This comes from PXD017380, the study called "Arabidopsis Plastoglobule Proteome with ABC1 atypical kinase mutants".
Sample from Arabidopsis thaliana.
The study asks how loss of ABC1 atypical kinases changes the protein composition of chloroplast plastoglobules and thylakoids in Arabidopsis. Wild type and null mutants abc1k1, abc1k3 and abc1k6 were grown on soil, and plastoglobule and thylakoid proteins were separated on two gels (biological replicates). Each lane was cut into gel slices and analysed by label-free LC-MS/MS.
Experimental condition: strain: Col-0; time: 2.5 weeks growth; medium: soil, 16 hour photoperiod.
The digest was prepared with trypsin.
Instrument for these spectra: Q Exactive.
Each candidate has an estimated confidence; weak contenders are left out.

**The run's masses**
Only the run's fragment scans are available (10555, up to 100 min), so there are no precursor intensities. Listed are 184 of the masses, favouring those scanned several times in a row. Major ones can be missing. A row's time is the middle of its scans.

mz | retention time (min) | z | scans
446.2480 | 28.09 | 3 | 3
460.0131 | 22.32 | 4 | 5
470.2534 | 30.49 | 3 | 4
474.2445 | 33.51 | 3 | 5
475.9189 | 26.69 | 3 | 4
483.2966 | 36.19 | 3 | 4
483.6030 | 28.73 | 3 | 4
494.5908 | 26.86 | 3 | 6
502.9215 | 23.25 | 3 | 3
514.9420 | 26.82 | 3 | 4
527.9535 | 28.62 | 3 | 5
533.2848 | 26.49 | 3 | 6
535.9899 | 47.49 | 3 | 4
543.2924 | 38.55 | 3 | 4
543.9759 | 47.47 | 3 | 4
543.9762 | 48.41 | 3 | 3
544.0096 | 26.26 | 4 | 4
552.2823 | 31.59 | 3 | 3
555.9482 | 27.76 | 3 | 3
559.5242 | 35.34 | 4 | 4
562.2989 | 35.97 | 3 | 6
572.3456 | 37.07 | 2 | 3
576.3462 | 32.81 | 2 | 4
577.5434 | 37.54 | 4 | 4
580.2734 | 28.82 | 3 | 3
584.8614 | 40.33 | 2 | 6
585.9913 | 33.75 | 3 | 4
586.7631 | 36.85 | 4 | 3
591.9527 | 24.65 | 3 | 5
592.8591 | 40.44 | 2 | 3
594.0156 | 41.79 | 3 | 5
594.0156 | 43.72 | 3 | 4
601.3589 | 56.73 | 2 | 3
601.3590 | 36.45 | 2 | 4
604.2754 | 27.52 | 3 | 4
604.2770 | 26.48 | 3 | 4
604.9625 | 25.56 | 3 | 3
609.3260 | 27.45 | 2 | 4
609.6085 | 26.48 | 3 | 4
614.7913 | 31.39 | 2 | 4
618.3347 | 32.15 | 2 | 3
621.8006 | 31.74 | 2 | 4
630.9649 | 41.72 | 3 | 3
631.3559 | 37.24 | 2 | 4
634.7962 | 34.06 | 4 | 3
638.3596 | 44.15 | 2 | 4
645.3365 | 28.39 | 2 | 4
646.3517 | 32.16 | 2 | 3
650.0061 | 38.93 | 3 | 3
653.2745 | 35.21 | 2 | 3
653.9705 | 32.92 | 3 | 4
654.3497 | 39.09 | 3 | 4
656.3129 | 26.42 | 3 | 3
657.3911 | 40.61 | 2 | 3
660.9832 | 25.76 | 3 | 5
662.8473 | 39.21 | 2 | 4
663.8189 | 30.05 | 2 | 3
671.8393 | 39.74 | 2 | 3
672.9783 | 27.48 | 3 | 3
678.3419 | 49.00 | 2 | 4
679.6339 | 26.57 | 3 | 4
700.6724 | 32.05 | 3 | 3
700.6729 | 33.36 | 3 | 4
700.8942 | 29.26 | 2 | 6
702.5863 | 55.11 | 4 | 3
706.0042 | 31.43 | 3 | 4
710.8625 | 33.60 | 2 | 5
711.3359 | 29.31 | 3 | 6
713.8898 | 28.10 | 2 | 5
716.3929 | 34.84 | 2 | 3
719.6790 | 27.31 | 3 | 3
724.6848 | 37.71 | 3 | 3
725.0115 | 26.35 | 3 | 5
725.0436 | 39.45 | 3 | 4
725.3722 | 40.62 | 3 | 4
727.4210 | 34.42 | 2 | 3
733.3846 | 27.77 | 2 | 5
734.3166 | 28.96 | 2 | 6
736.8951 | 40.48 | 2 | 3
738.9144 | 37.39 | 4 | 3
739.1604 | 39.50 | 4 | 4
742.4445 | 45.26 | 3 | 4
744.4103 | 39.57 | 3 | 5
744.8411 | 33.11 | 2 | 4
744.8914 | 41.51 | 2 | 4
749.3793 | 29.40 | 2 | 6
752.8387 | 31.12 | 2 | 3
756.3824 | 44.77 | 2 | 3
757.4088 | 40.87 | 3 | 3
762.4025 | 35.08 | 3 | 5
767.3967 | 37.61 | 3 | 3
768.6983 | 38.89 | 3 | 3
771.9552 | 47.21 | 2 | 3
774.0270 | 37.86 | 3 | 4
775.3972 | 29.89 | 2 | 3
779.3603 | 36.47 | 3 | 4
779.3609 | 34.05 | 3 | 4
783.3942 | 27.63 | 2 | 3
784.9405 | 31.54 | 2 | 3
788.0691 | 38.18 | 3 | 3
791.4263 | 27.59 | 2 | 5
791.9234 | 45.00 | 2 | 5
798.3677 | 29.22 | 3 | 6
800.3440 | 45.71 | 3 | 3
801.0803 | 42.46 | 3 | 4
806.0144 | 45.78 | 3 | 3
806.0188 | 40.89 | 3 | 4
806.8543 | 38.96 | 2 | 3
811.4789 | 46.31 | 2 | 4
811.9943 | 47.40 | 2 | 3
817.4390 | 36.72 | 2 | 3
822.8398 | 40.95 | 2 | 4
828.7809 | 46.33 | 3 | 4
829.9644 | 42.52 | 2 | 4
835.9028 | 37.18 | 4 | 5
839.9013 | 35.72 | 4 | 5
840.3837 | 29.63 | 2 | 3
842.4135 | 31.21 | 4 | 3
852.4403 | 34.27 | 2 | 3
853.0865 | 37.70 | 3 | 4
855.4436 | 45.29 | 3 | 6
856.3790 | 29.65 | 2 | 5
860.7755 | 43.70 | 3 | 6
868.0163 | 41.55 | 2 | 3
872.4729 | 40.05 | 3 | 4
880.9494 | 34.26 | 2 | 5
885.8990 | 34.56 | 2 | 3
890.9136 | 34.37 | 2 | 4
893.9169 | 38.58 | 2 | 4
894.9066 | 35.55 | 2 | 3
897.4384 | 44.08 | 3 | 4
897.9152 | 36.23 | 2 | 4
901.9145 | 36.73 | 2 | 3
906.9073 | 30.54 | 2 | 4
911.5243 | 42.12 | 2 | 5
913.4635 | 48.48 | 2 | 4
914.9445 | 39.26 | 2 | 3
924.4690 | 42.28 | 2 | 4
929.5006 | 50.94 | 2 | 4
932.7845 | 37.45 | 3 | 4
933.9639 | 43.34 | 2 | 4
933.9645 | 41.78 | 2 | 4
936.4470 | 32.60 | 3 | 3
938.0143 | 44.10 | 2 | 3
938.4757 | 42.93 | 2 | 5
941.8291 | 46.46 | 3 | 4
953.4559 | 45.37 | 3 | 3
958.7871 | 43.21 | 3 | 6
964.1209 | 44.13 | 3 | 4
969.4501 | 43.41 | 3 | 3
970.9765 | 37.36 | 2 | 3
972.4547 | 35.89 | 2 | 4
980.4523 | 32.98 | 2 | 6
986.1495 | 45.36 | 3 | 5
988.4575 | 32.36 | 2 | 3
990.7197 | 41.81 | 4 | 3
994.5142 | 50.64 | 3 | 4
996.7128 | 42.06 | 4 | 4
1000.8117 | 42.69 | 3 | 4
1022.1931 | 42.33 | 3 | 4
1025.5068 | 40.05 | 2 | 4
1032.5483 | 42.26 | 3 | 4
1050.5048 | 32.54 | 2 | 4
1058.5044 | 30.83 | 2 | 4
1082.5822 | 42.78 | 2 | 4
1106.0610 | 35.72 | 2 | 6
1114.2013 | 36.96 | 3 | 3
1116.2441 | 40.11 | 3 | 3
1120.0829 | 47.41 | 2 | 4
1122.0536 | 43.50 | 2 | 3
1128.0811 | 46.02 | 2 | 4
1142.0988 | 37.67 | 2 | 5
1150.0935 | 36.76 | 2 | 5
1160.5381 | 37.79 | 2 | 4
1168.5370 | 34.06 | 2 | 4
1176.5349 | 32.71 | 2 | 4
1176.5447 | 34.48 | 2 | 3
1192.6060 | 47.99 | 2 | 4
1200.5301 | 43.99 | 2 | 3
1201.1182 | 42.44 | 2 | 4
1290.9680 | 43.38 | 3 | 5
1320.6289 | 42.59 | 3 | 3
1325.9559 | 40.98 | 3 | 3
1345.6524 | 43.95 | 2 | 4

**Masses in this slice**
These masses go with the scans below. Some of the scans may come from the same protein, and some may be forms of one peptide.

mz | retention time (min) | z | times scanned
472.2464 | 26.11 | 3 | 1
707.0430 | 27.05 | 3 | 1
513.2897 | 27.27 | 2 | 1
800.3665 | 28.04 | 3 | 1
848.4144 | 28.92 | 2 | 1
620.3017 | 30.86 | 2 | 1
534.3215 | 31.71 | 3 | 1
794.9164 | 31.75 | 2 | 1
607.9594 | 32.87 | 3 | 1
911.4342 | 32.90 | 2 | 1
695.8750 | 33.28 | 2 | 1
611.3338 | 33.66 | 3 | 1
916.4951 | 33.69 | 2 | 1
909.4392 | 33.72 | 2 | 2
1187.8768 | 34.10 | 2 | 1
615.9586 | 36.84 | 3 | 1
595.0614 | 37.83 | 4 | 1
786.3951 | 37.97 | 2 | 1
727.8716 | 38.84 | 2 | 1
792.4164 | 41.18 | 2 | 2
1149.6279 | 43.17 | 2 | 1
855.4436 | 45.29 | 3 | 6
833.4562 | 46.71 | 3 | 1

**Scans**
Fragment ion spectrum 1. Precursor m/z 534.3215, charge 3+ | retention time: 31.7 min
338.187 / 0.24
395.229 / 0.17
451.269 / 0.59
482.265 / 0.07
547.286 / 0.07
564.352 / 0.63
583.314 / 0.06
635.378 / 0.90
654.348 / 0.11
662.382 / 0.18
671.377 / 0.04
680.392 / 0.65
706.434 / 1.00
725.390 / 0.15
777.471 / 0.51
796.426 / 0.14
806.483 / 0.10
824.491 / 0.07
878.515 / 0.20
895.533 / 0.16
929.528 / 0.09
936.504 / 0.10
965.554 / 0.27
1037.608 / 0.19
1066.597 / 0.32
Suggested sequence: LKPPVTSTAAAIIYR
Chance of being right: 99%
Protein: Dihydroorotase, mitochondrial (PYR4, O04904)
Assigned peaks:
y2+: 338.187
y3+: 451.269
PPVTS internal: 482.265
y4+: 564.352
PPVTST internal: 583.314
y5+: 635.378
y13-H2O++: 671.377
y13++: 680.392
y6+: 706.434
y7+: 777.471
b8-H2O+: 806.483
b8+: 824.491
y8+: 878.515
b9+: 895.533
y9+: 965.554
b11+: 1037.608
y10+: 1066.597

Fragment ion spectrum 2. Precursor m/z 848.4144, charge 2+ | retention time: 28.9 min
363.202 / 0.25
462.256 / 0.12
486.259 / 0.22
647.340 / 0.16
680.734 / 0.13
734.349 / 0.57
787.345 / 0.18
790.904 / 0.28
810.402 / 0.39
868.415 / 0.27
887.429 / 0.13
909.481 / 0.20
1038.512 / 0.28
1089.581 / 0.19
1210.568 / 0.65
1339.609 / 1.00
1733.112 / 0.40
Suggested sequence: DLKEGDEVYANVSEK
Chance of being right: 99%
Protein: NADPH-dependent alkenal/one oxidoreductase, chloroplastic (AOR, Q9ZUC1)
Assigned peaks:
y4+: 462.256
b4+: 486.259
y6+: 647.340
y13++: 734.349
b7+: 787.345
y14++: 790.904
y7+: 810.402
b8-H2O+: 868.415
y8+: 909.481
y9+: 1038.512
y11+: 1210.568
y12+: 1339.609

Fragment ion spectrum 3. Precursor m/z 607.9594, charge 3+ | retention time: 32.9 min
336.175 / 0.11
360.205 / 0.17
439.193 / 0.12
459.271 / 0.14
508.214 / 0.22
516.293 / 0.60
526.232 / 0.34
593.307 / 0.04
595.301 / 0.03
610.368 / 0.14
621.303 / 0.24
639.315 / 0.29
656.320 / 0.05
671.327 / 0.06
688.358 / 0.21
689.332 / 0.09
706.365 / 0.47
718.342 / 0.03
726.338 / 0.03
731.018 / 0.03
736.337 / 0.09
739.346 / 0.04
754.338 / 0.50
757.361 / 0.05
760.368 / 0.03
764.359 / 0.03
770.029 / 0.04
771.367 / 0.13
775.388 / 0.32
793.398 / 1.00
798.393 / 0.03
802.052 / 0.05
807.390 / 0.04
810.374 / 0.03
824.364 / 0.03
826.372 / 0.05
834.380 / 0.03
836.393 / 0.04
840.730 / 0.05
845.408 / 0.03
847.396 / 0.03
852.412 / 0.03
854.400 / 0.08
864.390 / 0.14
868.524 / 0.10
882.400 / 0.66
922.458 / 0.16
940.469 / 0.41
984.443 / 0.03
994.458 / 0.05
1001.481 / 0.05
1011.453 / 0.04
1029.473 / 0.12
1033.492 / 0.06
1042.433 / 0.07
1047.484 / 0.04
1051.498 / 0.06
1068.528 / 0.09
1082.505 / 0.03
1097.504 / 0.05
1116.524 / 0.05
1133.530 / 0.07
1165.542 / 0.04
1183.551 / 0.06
Suggested sequence: HETASIDQFSW(+3.99)GVANR
Chance of being right: 90%
Protein: Glutamine synthetase, chloroplastic/mitochondrial (GLN2, Q43127)
Assigned peaks:
y3+: 360.205
b4+: 439.193
y4+: 459.271
b5-H2O+: 508.214
y5+: 516.293
b5+: 526.232
b6-H2O+: 621.303
b6+: 639.315
y6-NH3+: 689.332
y6+: 706.365
b7-H2O+: 736.337
b7+: 754.338
y7-H2O+: 775.388
y7+: 793.398
b15++: 824.364
y15-NH3++: 834.380
a8+: 854.400
b8-H2O+: 864.390
b8+: 882.400
y8-H2O+: 922.458
y8+: 940.469
a9+: 1001.481
b9-H2O+: 1011.453
b9+: 1029.473
y9-NH3+: 1051.498
y9+: 1068.528
b10+: 1116.524
y10-H2O+: 1165.542
y10+: 1183.551

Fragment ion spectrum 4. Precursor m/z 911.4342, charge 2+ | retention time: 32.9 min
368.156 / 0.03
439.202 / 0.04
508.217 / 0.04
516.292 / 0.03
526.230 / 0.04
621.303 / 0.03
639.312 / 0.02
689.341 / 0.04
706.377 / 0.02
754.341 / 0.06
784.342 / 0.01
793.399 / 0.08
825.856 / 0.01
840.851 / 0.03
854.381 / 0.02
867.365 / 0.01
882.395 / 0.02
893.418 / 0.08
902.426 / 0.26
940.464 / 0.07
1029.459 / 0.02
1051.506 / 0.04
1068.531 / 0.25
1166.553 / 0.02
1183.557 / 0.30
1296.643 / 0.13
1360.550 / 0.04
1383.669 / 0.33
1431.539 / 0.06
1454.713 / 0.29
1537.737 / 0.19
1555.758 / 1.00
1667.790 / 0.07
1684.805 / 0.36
Same neutral mass as scan 3, at another charge and at about the same time. Recurring here: scan 3's b7+, b8+, b9+, y5+, y7+, y8+, y9+ and y10+.
Suggested sequence: HETASIDQFSW(+3.99)GVANR
Chance of being right: 90%
Protein: Glutamine synthetase, chloroplastic/mitochondrial (GLN2, Q43127)
Assigned peaks:
b3+: 368.156
b4+: 439.202
b5-H2O+: 508.217
y5+: 516.292
b5+: 526.230
b6-H2O+: 621.303
b6+: 639.312
y6-NH3+: 689.341
b7+: 754.341
y7+: 793.399
b8+: 882.395
prec-H2O++: 902.426
y8+: 940.464
b9+: 1029.459
y9-NH3+: 1051.506
y9+: 1068.531
y10+: 1183.557
y11+: 1296.643
y12+: 1383.669
y13+: 1454.713
y14-H2O+: 1537.737
y14+: 1555.758
y15-NH3+: 1667.790
y15+: 1684.805

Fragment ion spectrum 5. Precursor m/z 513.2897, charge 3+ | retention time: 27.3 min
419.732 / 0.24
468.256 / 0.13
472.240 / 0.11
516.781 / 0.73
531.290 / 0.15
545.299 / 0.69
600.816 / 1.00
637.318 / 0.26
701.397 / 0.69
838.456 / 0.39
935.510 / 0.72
Suggested sequence: KTYLPPAAYWLSK
Chance of being right: 90%
Protein: DUF4216 domain-containing protein (AXX17_ATUG01290, A0A178U802)
Assigned peaks:
y7++: 419.732
y8++: 468.256
y9++: 516.781
y7+: 838.456
y8+: 935.510

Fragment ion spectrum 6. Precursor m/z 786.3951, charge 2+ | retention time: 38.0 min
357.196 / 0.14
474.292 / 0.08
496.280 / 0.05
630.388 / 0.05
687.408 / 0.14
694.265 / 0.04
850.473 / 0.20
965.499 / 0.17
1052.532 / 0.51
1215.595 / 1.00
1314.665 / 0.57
Suggested sequence: AWVYSDYGGVDVLK
Chance of being right: 99%
Protein: NADPH-dependent alkenal/one oxidoreductase, chloroplastic (AOR, Q9ZUC1)
Assigned peaks:
b3+: 357.196
y4+: 474.292
y6+: 630.388
y7+: 687.408
y8+: 850.473
y9+: 965.499
y10+: 1052.532
y11+: 1215.595
y12+: 1314.665

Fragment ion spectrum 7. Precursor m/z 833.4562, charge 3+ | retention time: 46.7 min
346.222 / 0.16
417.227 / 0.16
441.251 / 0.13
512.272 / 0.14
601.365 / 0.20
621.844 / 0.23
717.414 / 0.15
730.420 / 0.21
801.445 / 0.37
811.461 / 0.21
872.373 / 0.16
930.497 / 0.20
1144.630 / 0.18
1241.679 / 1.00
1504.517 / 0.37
Suggested sequence: SLLAETTLLWEPTLEAEALAAQK
Chance of being right: 90%
Protein: Glutamine synthetase, chloroplastic/mitochondrial (GLN2, Q43127)
Assigned peaks:
PTLEA internal: 512.272
y6+: 601.365
y7+: 730.420
y8+: 801.445
b8-H2O+: 811.461
y9+: 930.497
y11+: 1144.630
y12+: 1241.679

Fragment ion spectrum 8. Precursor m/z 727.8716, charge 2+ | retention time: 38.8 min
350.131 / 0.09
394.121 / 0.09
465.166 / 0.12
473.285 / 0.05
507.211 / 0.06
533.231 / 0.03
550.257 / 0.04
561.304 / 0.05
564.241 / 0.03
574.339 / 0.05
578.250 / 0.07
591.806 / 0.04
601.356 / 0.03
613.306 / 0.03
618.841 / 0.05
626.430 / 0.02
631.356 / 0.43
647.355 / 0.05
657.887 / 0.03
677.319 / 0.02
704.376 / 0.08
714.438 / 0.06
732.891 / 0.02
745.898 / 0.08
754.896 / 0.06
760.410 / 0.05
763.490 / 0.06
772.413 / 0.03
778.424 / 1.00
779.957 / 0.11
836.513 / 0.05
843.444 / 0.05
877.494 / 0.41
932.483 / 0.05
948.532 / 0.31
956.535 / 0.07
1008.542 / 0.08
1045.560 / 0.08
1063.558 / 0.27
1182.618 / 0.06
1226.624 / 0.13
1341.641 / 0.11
Suggested sequence: LDYDAVFGTALNR
Chance of being right: 99%
Protein: UDP-sulfoquinovose synthase, chloroplastic (SQD1, O48917)
Assigned peaks:
DYDA internal: 465.166
y4+: 473.285
b4+: 507.211
a5+: 550.257
y5+: 574.339
b5+: 578.250
y6+: 631.356
b6+: 677.319
y7-H2O+: 760.410
y7+: 778.424
y8+: 877.494
y9+: 948.532
y10+: 1063.558
y11+: 1226.624
y12+: 1341.641

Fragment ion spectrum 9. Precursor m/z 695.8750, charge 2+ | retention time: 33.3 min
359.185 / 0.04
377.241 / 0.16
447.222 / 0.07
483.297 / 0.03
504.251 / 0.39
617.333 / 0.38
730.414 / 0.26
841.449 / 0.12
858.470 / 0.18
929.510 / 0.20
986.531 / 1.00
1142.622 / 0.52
Suggested sequence: FTGVGAQILGANDK
Chance of being right: 99%
Protein: Tocopherol cyclase, chloroplastic (VTE1, Q94FY7)
Assigned peaks:
y4+: 447.222
y6+: 617.333
y7+: 730.414
y8-NH3+: 841.449
y8+: 858.470
y9+: 929.510
y10+: 986.531
y12+: 1142.622

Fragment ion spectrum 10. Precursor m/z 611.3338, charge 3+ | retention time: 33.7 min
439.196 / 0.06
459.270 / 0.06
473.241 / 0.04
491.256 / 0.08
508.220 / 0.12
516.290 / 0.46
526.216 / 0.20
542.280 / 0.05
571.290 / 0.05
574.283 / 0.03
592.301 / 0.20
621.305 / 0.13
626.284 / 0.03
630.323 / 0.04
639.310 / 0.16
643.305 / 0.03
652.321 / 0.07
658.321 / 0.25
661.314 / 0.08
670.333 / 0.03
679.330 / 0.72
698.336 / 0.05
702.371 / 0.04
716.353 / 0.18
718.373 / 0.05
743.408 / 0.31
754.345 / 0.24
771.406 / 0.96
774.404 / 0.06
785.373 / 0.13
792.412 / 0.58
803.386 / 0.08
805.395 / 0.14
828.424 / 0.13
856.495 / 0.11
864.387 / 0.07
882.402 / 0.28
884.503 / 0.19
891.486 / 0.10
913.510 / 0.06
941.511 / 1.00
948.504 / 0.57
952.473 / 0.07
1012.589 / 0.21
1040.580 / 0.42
Suggested sequence: LREDGSLIGVLSTEQSK
Chance of being right: 99%
Protein: Carbamoyl phosphate synthase small chain, chloroplastic (CARA, Q9LVW7)
Assigned peaks:
y4-H2O+: 473.241
b5+: 571.290
y5-H2O+: 574.283
y5+: 592.301
a6+: 630.323
b6+: 658.321
y6-H2O+: 661.314
y6+: 679.330
a7+: 743.408
b7+: 771.406
y7-H2O+: 774.404
y7+: 792.412
y8+: 891.486
b9+: 941.511
y9+: 948.504
a10+: 1012.589
b10+: 1040.580

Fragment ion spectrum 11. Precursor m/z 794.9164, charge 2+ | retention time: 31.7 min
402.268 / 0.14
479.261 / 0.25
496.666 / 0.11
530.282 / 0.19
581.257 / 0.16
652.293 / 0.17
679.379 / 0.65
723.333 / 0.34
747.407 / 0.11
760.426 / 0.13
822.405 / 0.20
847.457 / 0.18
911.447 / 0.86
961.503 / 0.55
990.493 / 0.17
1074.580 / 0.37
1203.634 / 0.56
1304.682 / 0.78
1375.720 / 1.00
Suggested sequence: NVATEINSTEQVVGK
Chance of being right: 99%
Protein: Magnesium-chelatase subunit ChlI-1, chloroplastic (CHLI1, P16127)
Assigned peaks:
y4+: 402.268
y7+: 760.426
y8+: 847.457
y9+: 961.503
y10+: 1074.580
y11+: 1203.634
y12+: 1304.682
y13+: 1375.720

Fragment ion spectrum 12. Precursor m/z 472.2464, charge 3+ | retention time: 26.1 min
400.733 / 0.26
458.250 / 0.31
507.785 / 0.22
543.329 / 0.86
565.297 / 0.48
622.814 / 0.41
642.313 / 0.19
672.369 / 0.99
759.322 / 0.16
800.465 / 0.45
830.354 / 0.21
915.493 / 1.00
Suggested sequence: IGDDVDKEAPLSR
Chance of being right: 99%
Protein: 4-diphosphocytidyl-2-C-methyl-D-erythritol kinase, chloroplastic (ISPE, O81014)
Assigned peaks:
y7++: 400.733
y8++: 458.250
y9++: 507.785
y5+: 543.329
y10++: 565.297
y11++: 622.814
y12-H2O++: 642.313
y6+: 672.369
y7+: 800.465
y8+: 915.493

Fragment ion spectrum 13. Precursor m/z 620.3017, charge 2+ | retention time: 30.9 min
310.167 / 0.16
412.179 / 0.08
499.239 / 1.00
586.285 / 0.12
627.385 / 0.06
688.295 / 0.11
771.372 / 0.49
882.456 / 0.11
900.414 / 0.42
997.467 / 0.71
Suggested sequence: ELPEGQFEYK
Chance of being right: 90%
Protein: Phosphoglucan phosphatase DSP4, chloroplastic (DSP4, Q9FEB5)
Assigned peaks:
y8++: 499.239
y4+: 586.285
PEGQFE internal: 688.295
y6+: 771.372
y7+: 900.414
y8+: 997.467

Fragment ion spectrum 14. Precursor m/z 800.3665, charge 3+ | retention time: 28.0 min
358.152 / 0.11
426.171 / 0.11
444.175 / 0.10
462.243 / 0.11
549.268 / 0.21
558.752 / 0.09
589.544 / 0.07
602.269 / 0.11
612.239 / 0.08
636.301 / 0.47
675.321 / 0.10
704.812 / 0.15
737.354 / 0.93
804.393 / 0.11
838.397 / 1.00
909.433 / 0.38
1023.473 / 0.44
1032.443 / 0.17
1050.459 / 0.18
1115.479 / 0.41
Suggested sequence: EANEWYKEPASANATTSSAESR
Chance of being right: 90%
Protein: 4-diphosphocytidyl-2-C-methyl-D-erythritol kinase, chloroplastic (ISPE, O81014)
Assigned peaks:
b4-H2O+: 426.171
b4+: 444.175
y5+: 549.268
b5-H2O+: 612.239
y6+: 636.301
y14++: 675.321
y7+: 737.354
y8+: 838.397
y9+: 909.433
y10+: 1023.473
b8-H2O+: 1032.443
b8+: 1050.459

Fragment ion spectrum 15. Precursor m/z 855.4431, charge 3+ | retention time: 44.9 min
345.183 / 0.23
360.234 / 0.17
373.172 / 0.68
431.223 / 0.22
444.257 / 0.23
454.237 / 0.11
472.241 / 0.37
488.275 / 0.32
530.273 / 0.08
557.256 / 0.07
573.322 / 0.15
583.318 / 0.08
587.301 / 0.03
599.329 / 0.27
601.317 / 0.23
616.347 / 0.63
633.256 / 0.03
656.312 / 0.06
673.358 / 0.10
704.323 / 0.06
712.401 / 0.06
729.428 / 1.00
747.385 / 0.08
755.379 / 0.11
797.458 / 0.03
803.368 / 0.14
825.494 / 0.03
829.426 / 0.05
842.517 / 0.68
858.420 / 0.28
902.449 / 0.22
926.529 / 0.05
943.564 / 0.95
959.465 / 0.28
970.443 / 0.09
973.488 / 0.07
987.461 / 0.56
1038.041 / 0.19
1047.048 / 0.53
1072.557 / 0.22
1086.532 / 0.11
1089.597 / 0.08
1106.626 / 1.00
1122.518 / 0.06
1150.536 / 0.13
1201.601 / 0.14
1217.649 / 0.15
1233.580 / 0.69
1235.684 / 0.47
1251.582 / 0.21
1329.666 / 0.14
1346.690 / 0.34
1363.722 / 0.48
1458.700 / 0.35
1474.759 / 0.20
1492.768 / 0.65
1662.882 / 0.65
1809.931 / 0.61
Suggested sequence: VSGEVPWFGIEQEYTLLQQNVK
Chance of being right: 99%
Protein: Glutamine synthetase, chloroplastic/mitochondrial (GLN2, Q43127)
Assigned peaks:
y3+: 360.234
b4+: 373.172
b5-H2O+: 454.237
b5+: 472.241
y4+: 488.275
y5-NH3+: 599.329
PWFGI internal: 601.317
y5+: 616.347
y11-H2O++: 673.358
y6-NH3+: 712.401
y6+: 729.428
b7+: 755.379
y7-NH3+: 825.494
y7+: 842.517
b8+: 902.449
y8-NH3+: 926.529
y8+: 943.564
b9+: 959.465
y17-H2O++: 1038.041
y17++: 1047.048
b10+: 1072.557
y9-NH3+: 1089.597
y9+: 1106.626
b11+: 1201.601
y10-H2O+: 1217.649
y10+: 1235.684
b12+: 1329.666
y11-NH3+: 1346.690
y11+: 1363.722
b13+: 1458.700
y12-H2O+: 1474.759
y12+: 1492.768
y14+: 1662.882
y15+: 1809.931

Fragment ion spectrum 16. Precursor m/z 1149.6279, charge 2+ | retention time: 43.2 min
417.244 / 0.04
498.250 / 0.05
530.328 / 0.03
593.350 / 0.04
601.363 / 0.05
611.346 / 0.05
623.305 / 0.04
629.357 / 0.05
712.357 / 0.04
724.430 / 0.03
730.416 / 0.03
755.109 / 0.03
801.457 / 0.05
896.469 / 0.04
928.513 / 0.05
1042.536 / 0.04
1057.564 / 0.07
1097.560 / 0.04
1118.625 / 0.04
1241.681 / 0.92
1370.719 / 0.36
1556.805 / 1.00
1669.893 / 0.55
Against scan 7, this peptide measures about 200.11 Da lighter. The peaks in common include scan 7's y6+, y7+, y8+ and y12+.
Suggested sequence: LAETTLLWEPTLEAEALAAQK
Chance of being right: 90%
Protein: Glutamine synthetase, chloroplastic/mitochondrial (GLN2, Q43127)
Assigned peaks:
y4+: 417.244
b5-H2O+: 498.250
y5+: 530.328
y6+: 601.363
b6-H2O+: 611.346
b6+: 629.357
b7-H2O+: 724.430
y7+: 730.416
y8+: 801.457
b8+: 928.513
b9+: 1057.564
y12+: 1241.681
y13+: 1370.719
y14+: 1556.805
y15+: 1669.893

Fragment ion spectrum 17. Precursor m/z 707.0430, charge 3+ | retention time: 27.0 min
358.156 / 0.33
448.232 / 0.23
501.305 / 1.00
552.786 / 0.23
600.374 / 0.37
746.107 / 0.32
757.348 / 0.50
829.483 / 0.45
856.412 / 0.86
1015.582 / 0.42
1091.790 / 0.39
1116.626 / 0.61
Suggested sequence: KEEAGNGAVFTSVTQVPEKK
Chance of being right: 90%
Protein: Protein disulfide isomerase pTAC5, chloroplastic (PTAC5, A1A6M1)
Assigned peaks:
y4+: 501.305
y5+: 600.374
b8+: 757.348
y7+: 829.483
b9+: 856.412
y9+: 1015.582
y10+: 1116.626

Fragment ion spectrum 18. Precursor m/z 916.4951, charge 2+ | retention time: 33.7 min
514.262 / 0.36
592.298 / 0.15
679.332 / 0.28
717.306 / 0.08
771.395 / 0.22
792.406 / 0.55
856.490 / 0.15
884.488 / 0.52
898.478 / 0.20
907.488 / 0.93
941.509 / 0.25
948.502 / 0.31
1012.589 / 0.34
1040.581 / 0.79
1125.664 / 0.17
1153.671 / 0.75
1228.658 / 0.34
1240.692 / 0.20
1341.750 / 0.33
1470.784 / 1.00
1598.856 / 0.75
The same neutral mass as scan 10, in a different charge state and at about the same time. Recurring here: that scan's b7+, b9+, b10+, y5+, y6+, y7+ and y9+.
Suggested sequence: LREDGSLIGVLSTEQSK
Chance of being right: 99%
Protein: Carbamoyl phosphate synthase small chain, chloroplastic (CARA, Q9LVW7)
Assigned peaks:
b4+: 514.262
y5+: 592.298
y6+: 679.332
b7+: 771.395
y7+: 792.406
a8+: 856.490
b8+: 884.488
prec-H2O++: 907.488
b9+: 941.509
y9+: 948.502
a10+: 1012.589
b10+: 1040.581
a11+: 1125.664
b11+: 1153.671
b12+: 1240.692
b13+: 1341.750
b14+: 1470.784
b15+: 1598.856

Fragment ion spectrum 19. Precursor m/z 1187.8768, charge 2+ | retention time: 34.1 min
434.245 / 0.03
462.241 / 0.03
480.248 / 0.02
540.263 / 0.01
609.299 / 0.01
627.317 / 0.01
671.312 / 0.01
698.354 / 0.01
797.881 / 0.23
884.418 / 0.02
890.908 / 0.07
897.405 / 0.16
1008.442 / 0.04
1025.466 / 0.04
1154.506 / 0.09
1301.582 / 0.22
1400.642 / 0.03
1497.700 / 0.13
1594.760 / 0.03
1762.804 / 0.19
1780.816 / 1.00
Suggested sequence: unassigned

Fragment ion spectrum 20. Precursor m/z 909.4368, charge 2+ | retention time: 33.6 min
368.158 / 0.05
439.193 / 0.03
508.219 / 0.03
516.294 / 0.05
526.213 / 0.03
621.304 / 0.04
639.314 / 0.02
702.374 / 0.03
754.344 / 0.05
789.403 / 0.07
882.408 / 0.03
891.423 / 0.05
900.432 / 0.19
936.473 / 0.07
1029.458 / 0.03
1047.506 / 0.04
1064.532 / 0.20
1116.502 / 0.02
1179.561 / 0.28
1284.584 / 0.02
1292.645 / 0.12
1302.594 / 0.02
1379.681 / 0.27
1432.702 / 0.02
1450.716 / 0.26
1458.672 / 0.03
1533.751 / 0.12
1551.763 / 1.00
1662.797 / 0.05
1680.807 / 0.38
Against scan 4, this peptide measures about 3.99 Da lighter. Recurring here: that scan's b3+, b4+, b6+, b7+, b8+, b9+ and y5+. Moved by the same mass: scan 4's y7+ to 789.403, y8+ to 936.473, y9+ to 1064.532, y10+ to 1179.561, y11+ to 1292.645.
Suggested sequence: HETASIDQFSWGVANR
Chance of being right: 99%
Protein: Glutamine synthetase, chloroplastic/mitochondrial (GLN2, Q43127)
Assigned peaks:
b3+: 368.158
b4+: 439.193
b5-H2O+: 508.219
y5+: 516.294
b6-H2O+: 621.304
b6+: 639.314
y6+: 702.374
b7+: 754.344
y7+: 789.403
b8+: 882.408
prec-H2O++: 900.432
y8+: 936.473
b9+: 1029.458
y9-NH3+: 1047.506
y9+: 1064.532
b10+: 1116.502
y10+: 1179.561
b11-H2O+: 1284.584
y11+: 1292.645
b11+: 1302.594
y12+: 1379.681
y13-H2O+: 1432.702
y13+: 1450.716
b13+: 1458.672
y14-H2O+: 1533.751
y14+: 1551.763
y15-H2O+: 1662.797
y15+: 1680.807

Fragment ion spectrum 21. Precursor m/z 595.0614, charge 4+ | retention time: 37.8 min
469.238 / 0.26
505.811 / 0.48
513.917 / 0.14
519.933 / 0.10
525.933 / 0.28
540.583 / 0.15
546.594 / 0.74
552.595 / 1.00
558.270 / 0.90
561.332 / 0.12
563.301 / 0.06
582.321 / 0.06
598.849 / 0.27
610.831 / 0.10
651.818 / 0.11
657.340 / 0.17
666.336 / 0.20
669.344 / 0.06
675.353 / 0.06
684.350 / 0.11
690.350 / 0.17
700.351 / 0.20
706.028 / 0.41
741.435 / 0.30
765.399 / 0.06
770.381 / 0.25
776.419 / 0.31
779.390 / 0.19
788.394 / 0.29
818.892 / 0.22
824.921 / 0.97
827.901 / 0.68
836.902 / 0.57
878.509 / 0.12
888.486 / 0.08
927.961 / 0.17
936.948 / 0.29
Suggested sequence: FILIGSGNPEEGELRPQLLDR and an aluminium ion in place of three protons (+23.958 Da), position not fixed by the fragments
Chance of being right: 40%
Not ruled out: none of these - 60%
Protein: Magnesium-chelatase subunit ChlI-1, chloroplastic (CHLI1, P16127) (or a close relative), if the peptide is right
Assigned peaks:
y8++: 505.811
y13+++: 525.933
y9-H2O++: 561.332
y10++: 598.849
y11-H2O++: 666.336
y11++: 675.353
y6+: 741.435
y13-H2O++: 779.390
y13++: 788.394
b15++: 818.892
y14-NH3++: 836.902
y17-H2O++: 936.948

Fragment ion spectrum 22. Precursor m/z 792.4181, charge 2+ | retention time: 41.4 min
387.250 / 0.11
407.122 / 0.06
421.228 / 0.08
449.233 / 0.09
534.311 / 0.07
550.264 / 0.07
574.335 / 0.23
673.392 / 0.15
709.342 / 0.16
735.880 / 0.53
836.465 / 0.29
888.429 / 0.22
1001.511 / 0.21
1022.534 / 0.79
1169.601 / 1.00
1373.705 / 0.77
Suggested sequence: LPGFFGEYVGLTGAR
Chance of being right: 99%
Protein: 3-hydroxyisobutyryl-CoA hydrolase 1 (CHY1, Q9LKJ1) (or a close relative)
Assigned peaks:
y6+: 574.335
y7+: 673.392
y14++: 735.880
y8+: 836.465
y10+: 1022.534
y11+: 1169.601
y13+: 1373.705

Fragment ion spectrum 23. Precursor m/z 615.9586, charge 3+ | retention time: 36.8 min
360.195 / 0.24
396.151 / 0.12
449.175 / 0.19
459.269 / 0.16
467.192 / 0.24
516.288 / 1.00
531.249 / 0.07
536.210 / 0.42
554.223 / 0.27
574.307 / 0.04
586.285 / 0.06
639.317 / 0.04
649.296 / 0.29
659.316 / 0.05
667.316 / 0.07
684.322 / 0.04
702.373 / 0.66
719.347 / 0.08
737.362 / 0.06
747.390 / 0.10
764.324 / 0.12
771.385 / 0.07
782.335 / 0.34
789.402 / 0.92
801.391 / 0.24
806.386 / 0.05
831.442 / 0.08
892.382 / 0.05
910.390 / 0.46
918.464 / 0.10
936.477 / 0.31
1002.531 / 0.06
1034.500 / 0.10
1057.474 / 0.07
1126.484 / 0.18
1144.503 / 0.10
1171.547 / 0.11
Relative to scan 20, the neutral mass is about 27.99 Da heavier. The peaks in common include that scan's y5+, y6+, y7+ and y8+. Shifted by that mass: scan 20's b3+ to 396.151, b4+ to 467.192, b6+ to 667.316, b7+ to 782.335, b8+ to 910.390.
Suggested sequence: (+27.99)-HETASIDQFSWGVANR
Chance of being right: 80%
Not ruled out: HET(+27.99)ASIDQFSWGVANR - 5%; none of these - 15%
The peaks do not settle the modification site.
Protein: Glutamine synthetase, chloroplastic/mitochondrial (GLN2, Q43127)
Assigned peaks, taking the likeliest candidate:
y3+: 360.195
b3+: 396.151
b4-H2O+: 449.175
y4+: 459.269
b4+: 467.192
y5+: 516.288
b5-H2O+: 536.210
b5+: 554.223
a6+: 639.317
b6-H2O+: 649.296
b6+: 667.316
y6+: 702.373
b7-H2O+: 764.324
y7-H2O+: 771.385
b7+: 782.335
y7+: 789.402
b8-H2O+: 892.382
b8+: 910.390
y8-H2O+: 918.464
y8+: 936.477
b9+: 1057.474
b10-H2O+: 1126.484
b10+: 1144.503

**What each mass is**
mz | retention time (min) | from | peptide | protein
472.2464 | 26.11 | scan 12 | IGDDVDKEAPLSR | ISPE
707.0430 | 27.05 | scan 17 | KEEAGNGAVFTSVTQVPEKK | PTAC5
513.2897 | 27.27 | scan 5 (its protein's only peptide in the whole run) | KTYLPPAAYWLSK | DUF4216 domain-containing protein (A0A178U802) (rests on one peptide)
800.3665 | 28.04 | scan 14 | EANEWYKEPASANATTSSAESR | ISPE
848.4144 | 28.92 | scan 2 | DLKEGDEVYANVSEK | AOR
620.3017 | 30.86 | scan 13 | ELPEGQFEYK | DSP4
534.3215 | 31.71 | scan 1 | LKPPVTSTAAAIIYR | PYR4
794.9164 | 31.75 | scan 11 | NVATEINSTEQVVGK | CHLI1
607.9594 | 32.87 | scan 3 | HETASIDQFSW(+3.99)GVANR | GLN2
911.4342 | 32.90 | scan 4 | HETASIDQFSW(+3.99)GVANR | GLN2
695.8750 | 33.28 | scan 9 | FTGVGAQILGANDK | VTE1
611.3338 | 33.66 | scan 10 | LREDGSLIGVLSTEQSK | CARA
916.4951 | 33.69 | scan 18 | LREDGSLIGVLSTEQSK | CARA
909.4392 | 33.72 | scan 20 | HETASIDQFSWGVANR | GLN2
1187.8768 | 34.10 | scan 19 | unknown | -
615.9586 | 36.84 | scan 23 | (+27.99)-HETASIDQFSWGVANR (site uncertain) | GLN2
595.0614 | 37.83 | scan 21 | FILIGSGNPEEGELRPQLLDR and an aluminium ion in place of three protons (+23.958 Da), position not fixed by the fragments (only a guess) | CHLI1 (or a close relative), if the peptide is right
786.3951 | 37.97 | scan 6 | AWVYSDYGGVDVLK | AOR
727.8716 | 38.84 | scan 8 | LDYDAVFGTALNR | SQD1
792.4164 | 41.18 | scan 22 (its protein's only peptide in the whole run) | LPGFFGEYVGLTGAR | CHY1 (or a close relative) (rests on one peptide)
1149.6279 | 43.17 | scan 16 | LAETTLLWEPTLEAEALAAQK | GLN2
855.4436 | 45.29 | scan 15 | VSGEVPWFGIEQEYTLLQQNVK | GLN2
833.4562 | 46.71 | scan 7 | SLLAETTLLWEPTLEAEALAAQK | GLN2

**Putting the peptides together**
- Scans 2 and 6: 2 peptides of NADPH-dependent alkenal/one oxidoreductase, chloroplastic (AOR, Q9ZUC1). These scans cover residues 80-93 and 157-171 of its 386 residues.
- Scans 3, 4, 7, 15, 16, 20 and 23: 4 peptides of Glutamine synthetase, chloroplastic/mitochondrial (GLN2, Q43127). These scans cover residues 177-198, 354-369 and 403-425 of its 430 residues.
- Scans 12 and 14: 2 peptides of 4-diphosphocytidyl-2-C-methyl-D-erythritol kinase, chloroplastic (ISPE, O81014). These scans cover residues 60-72 and 358-379 of its 383 residues.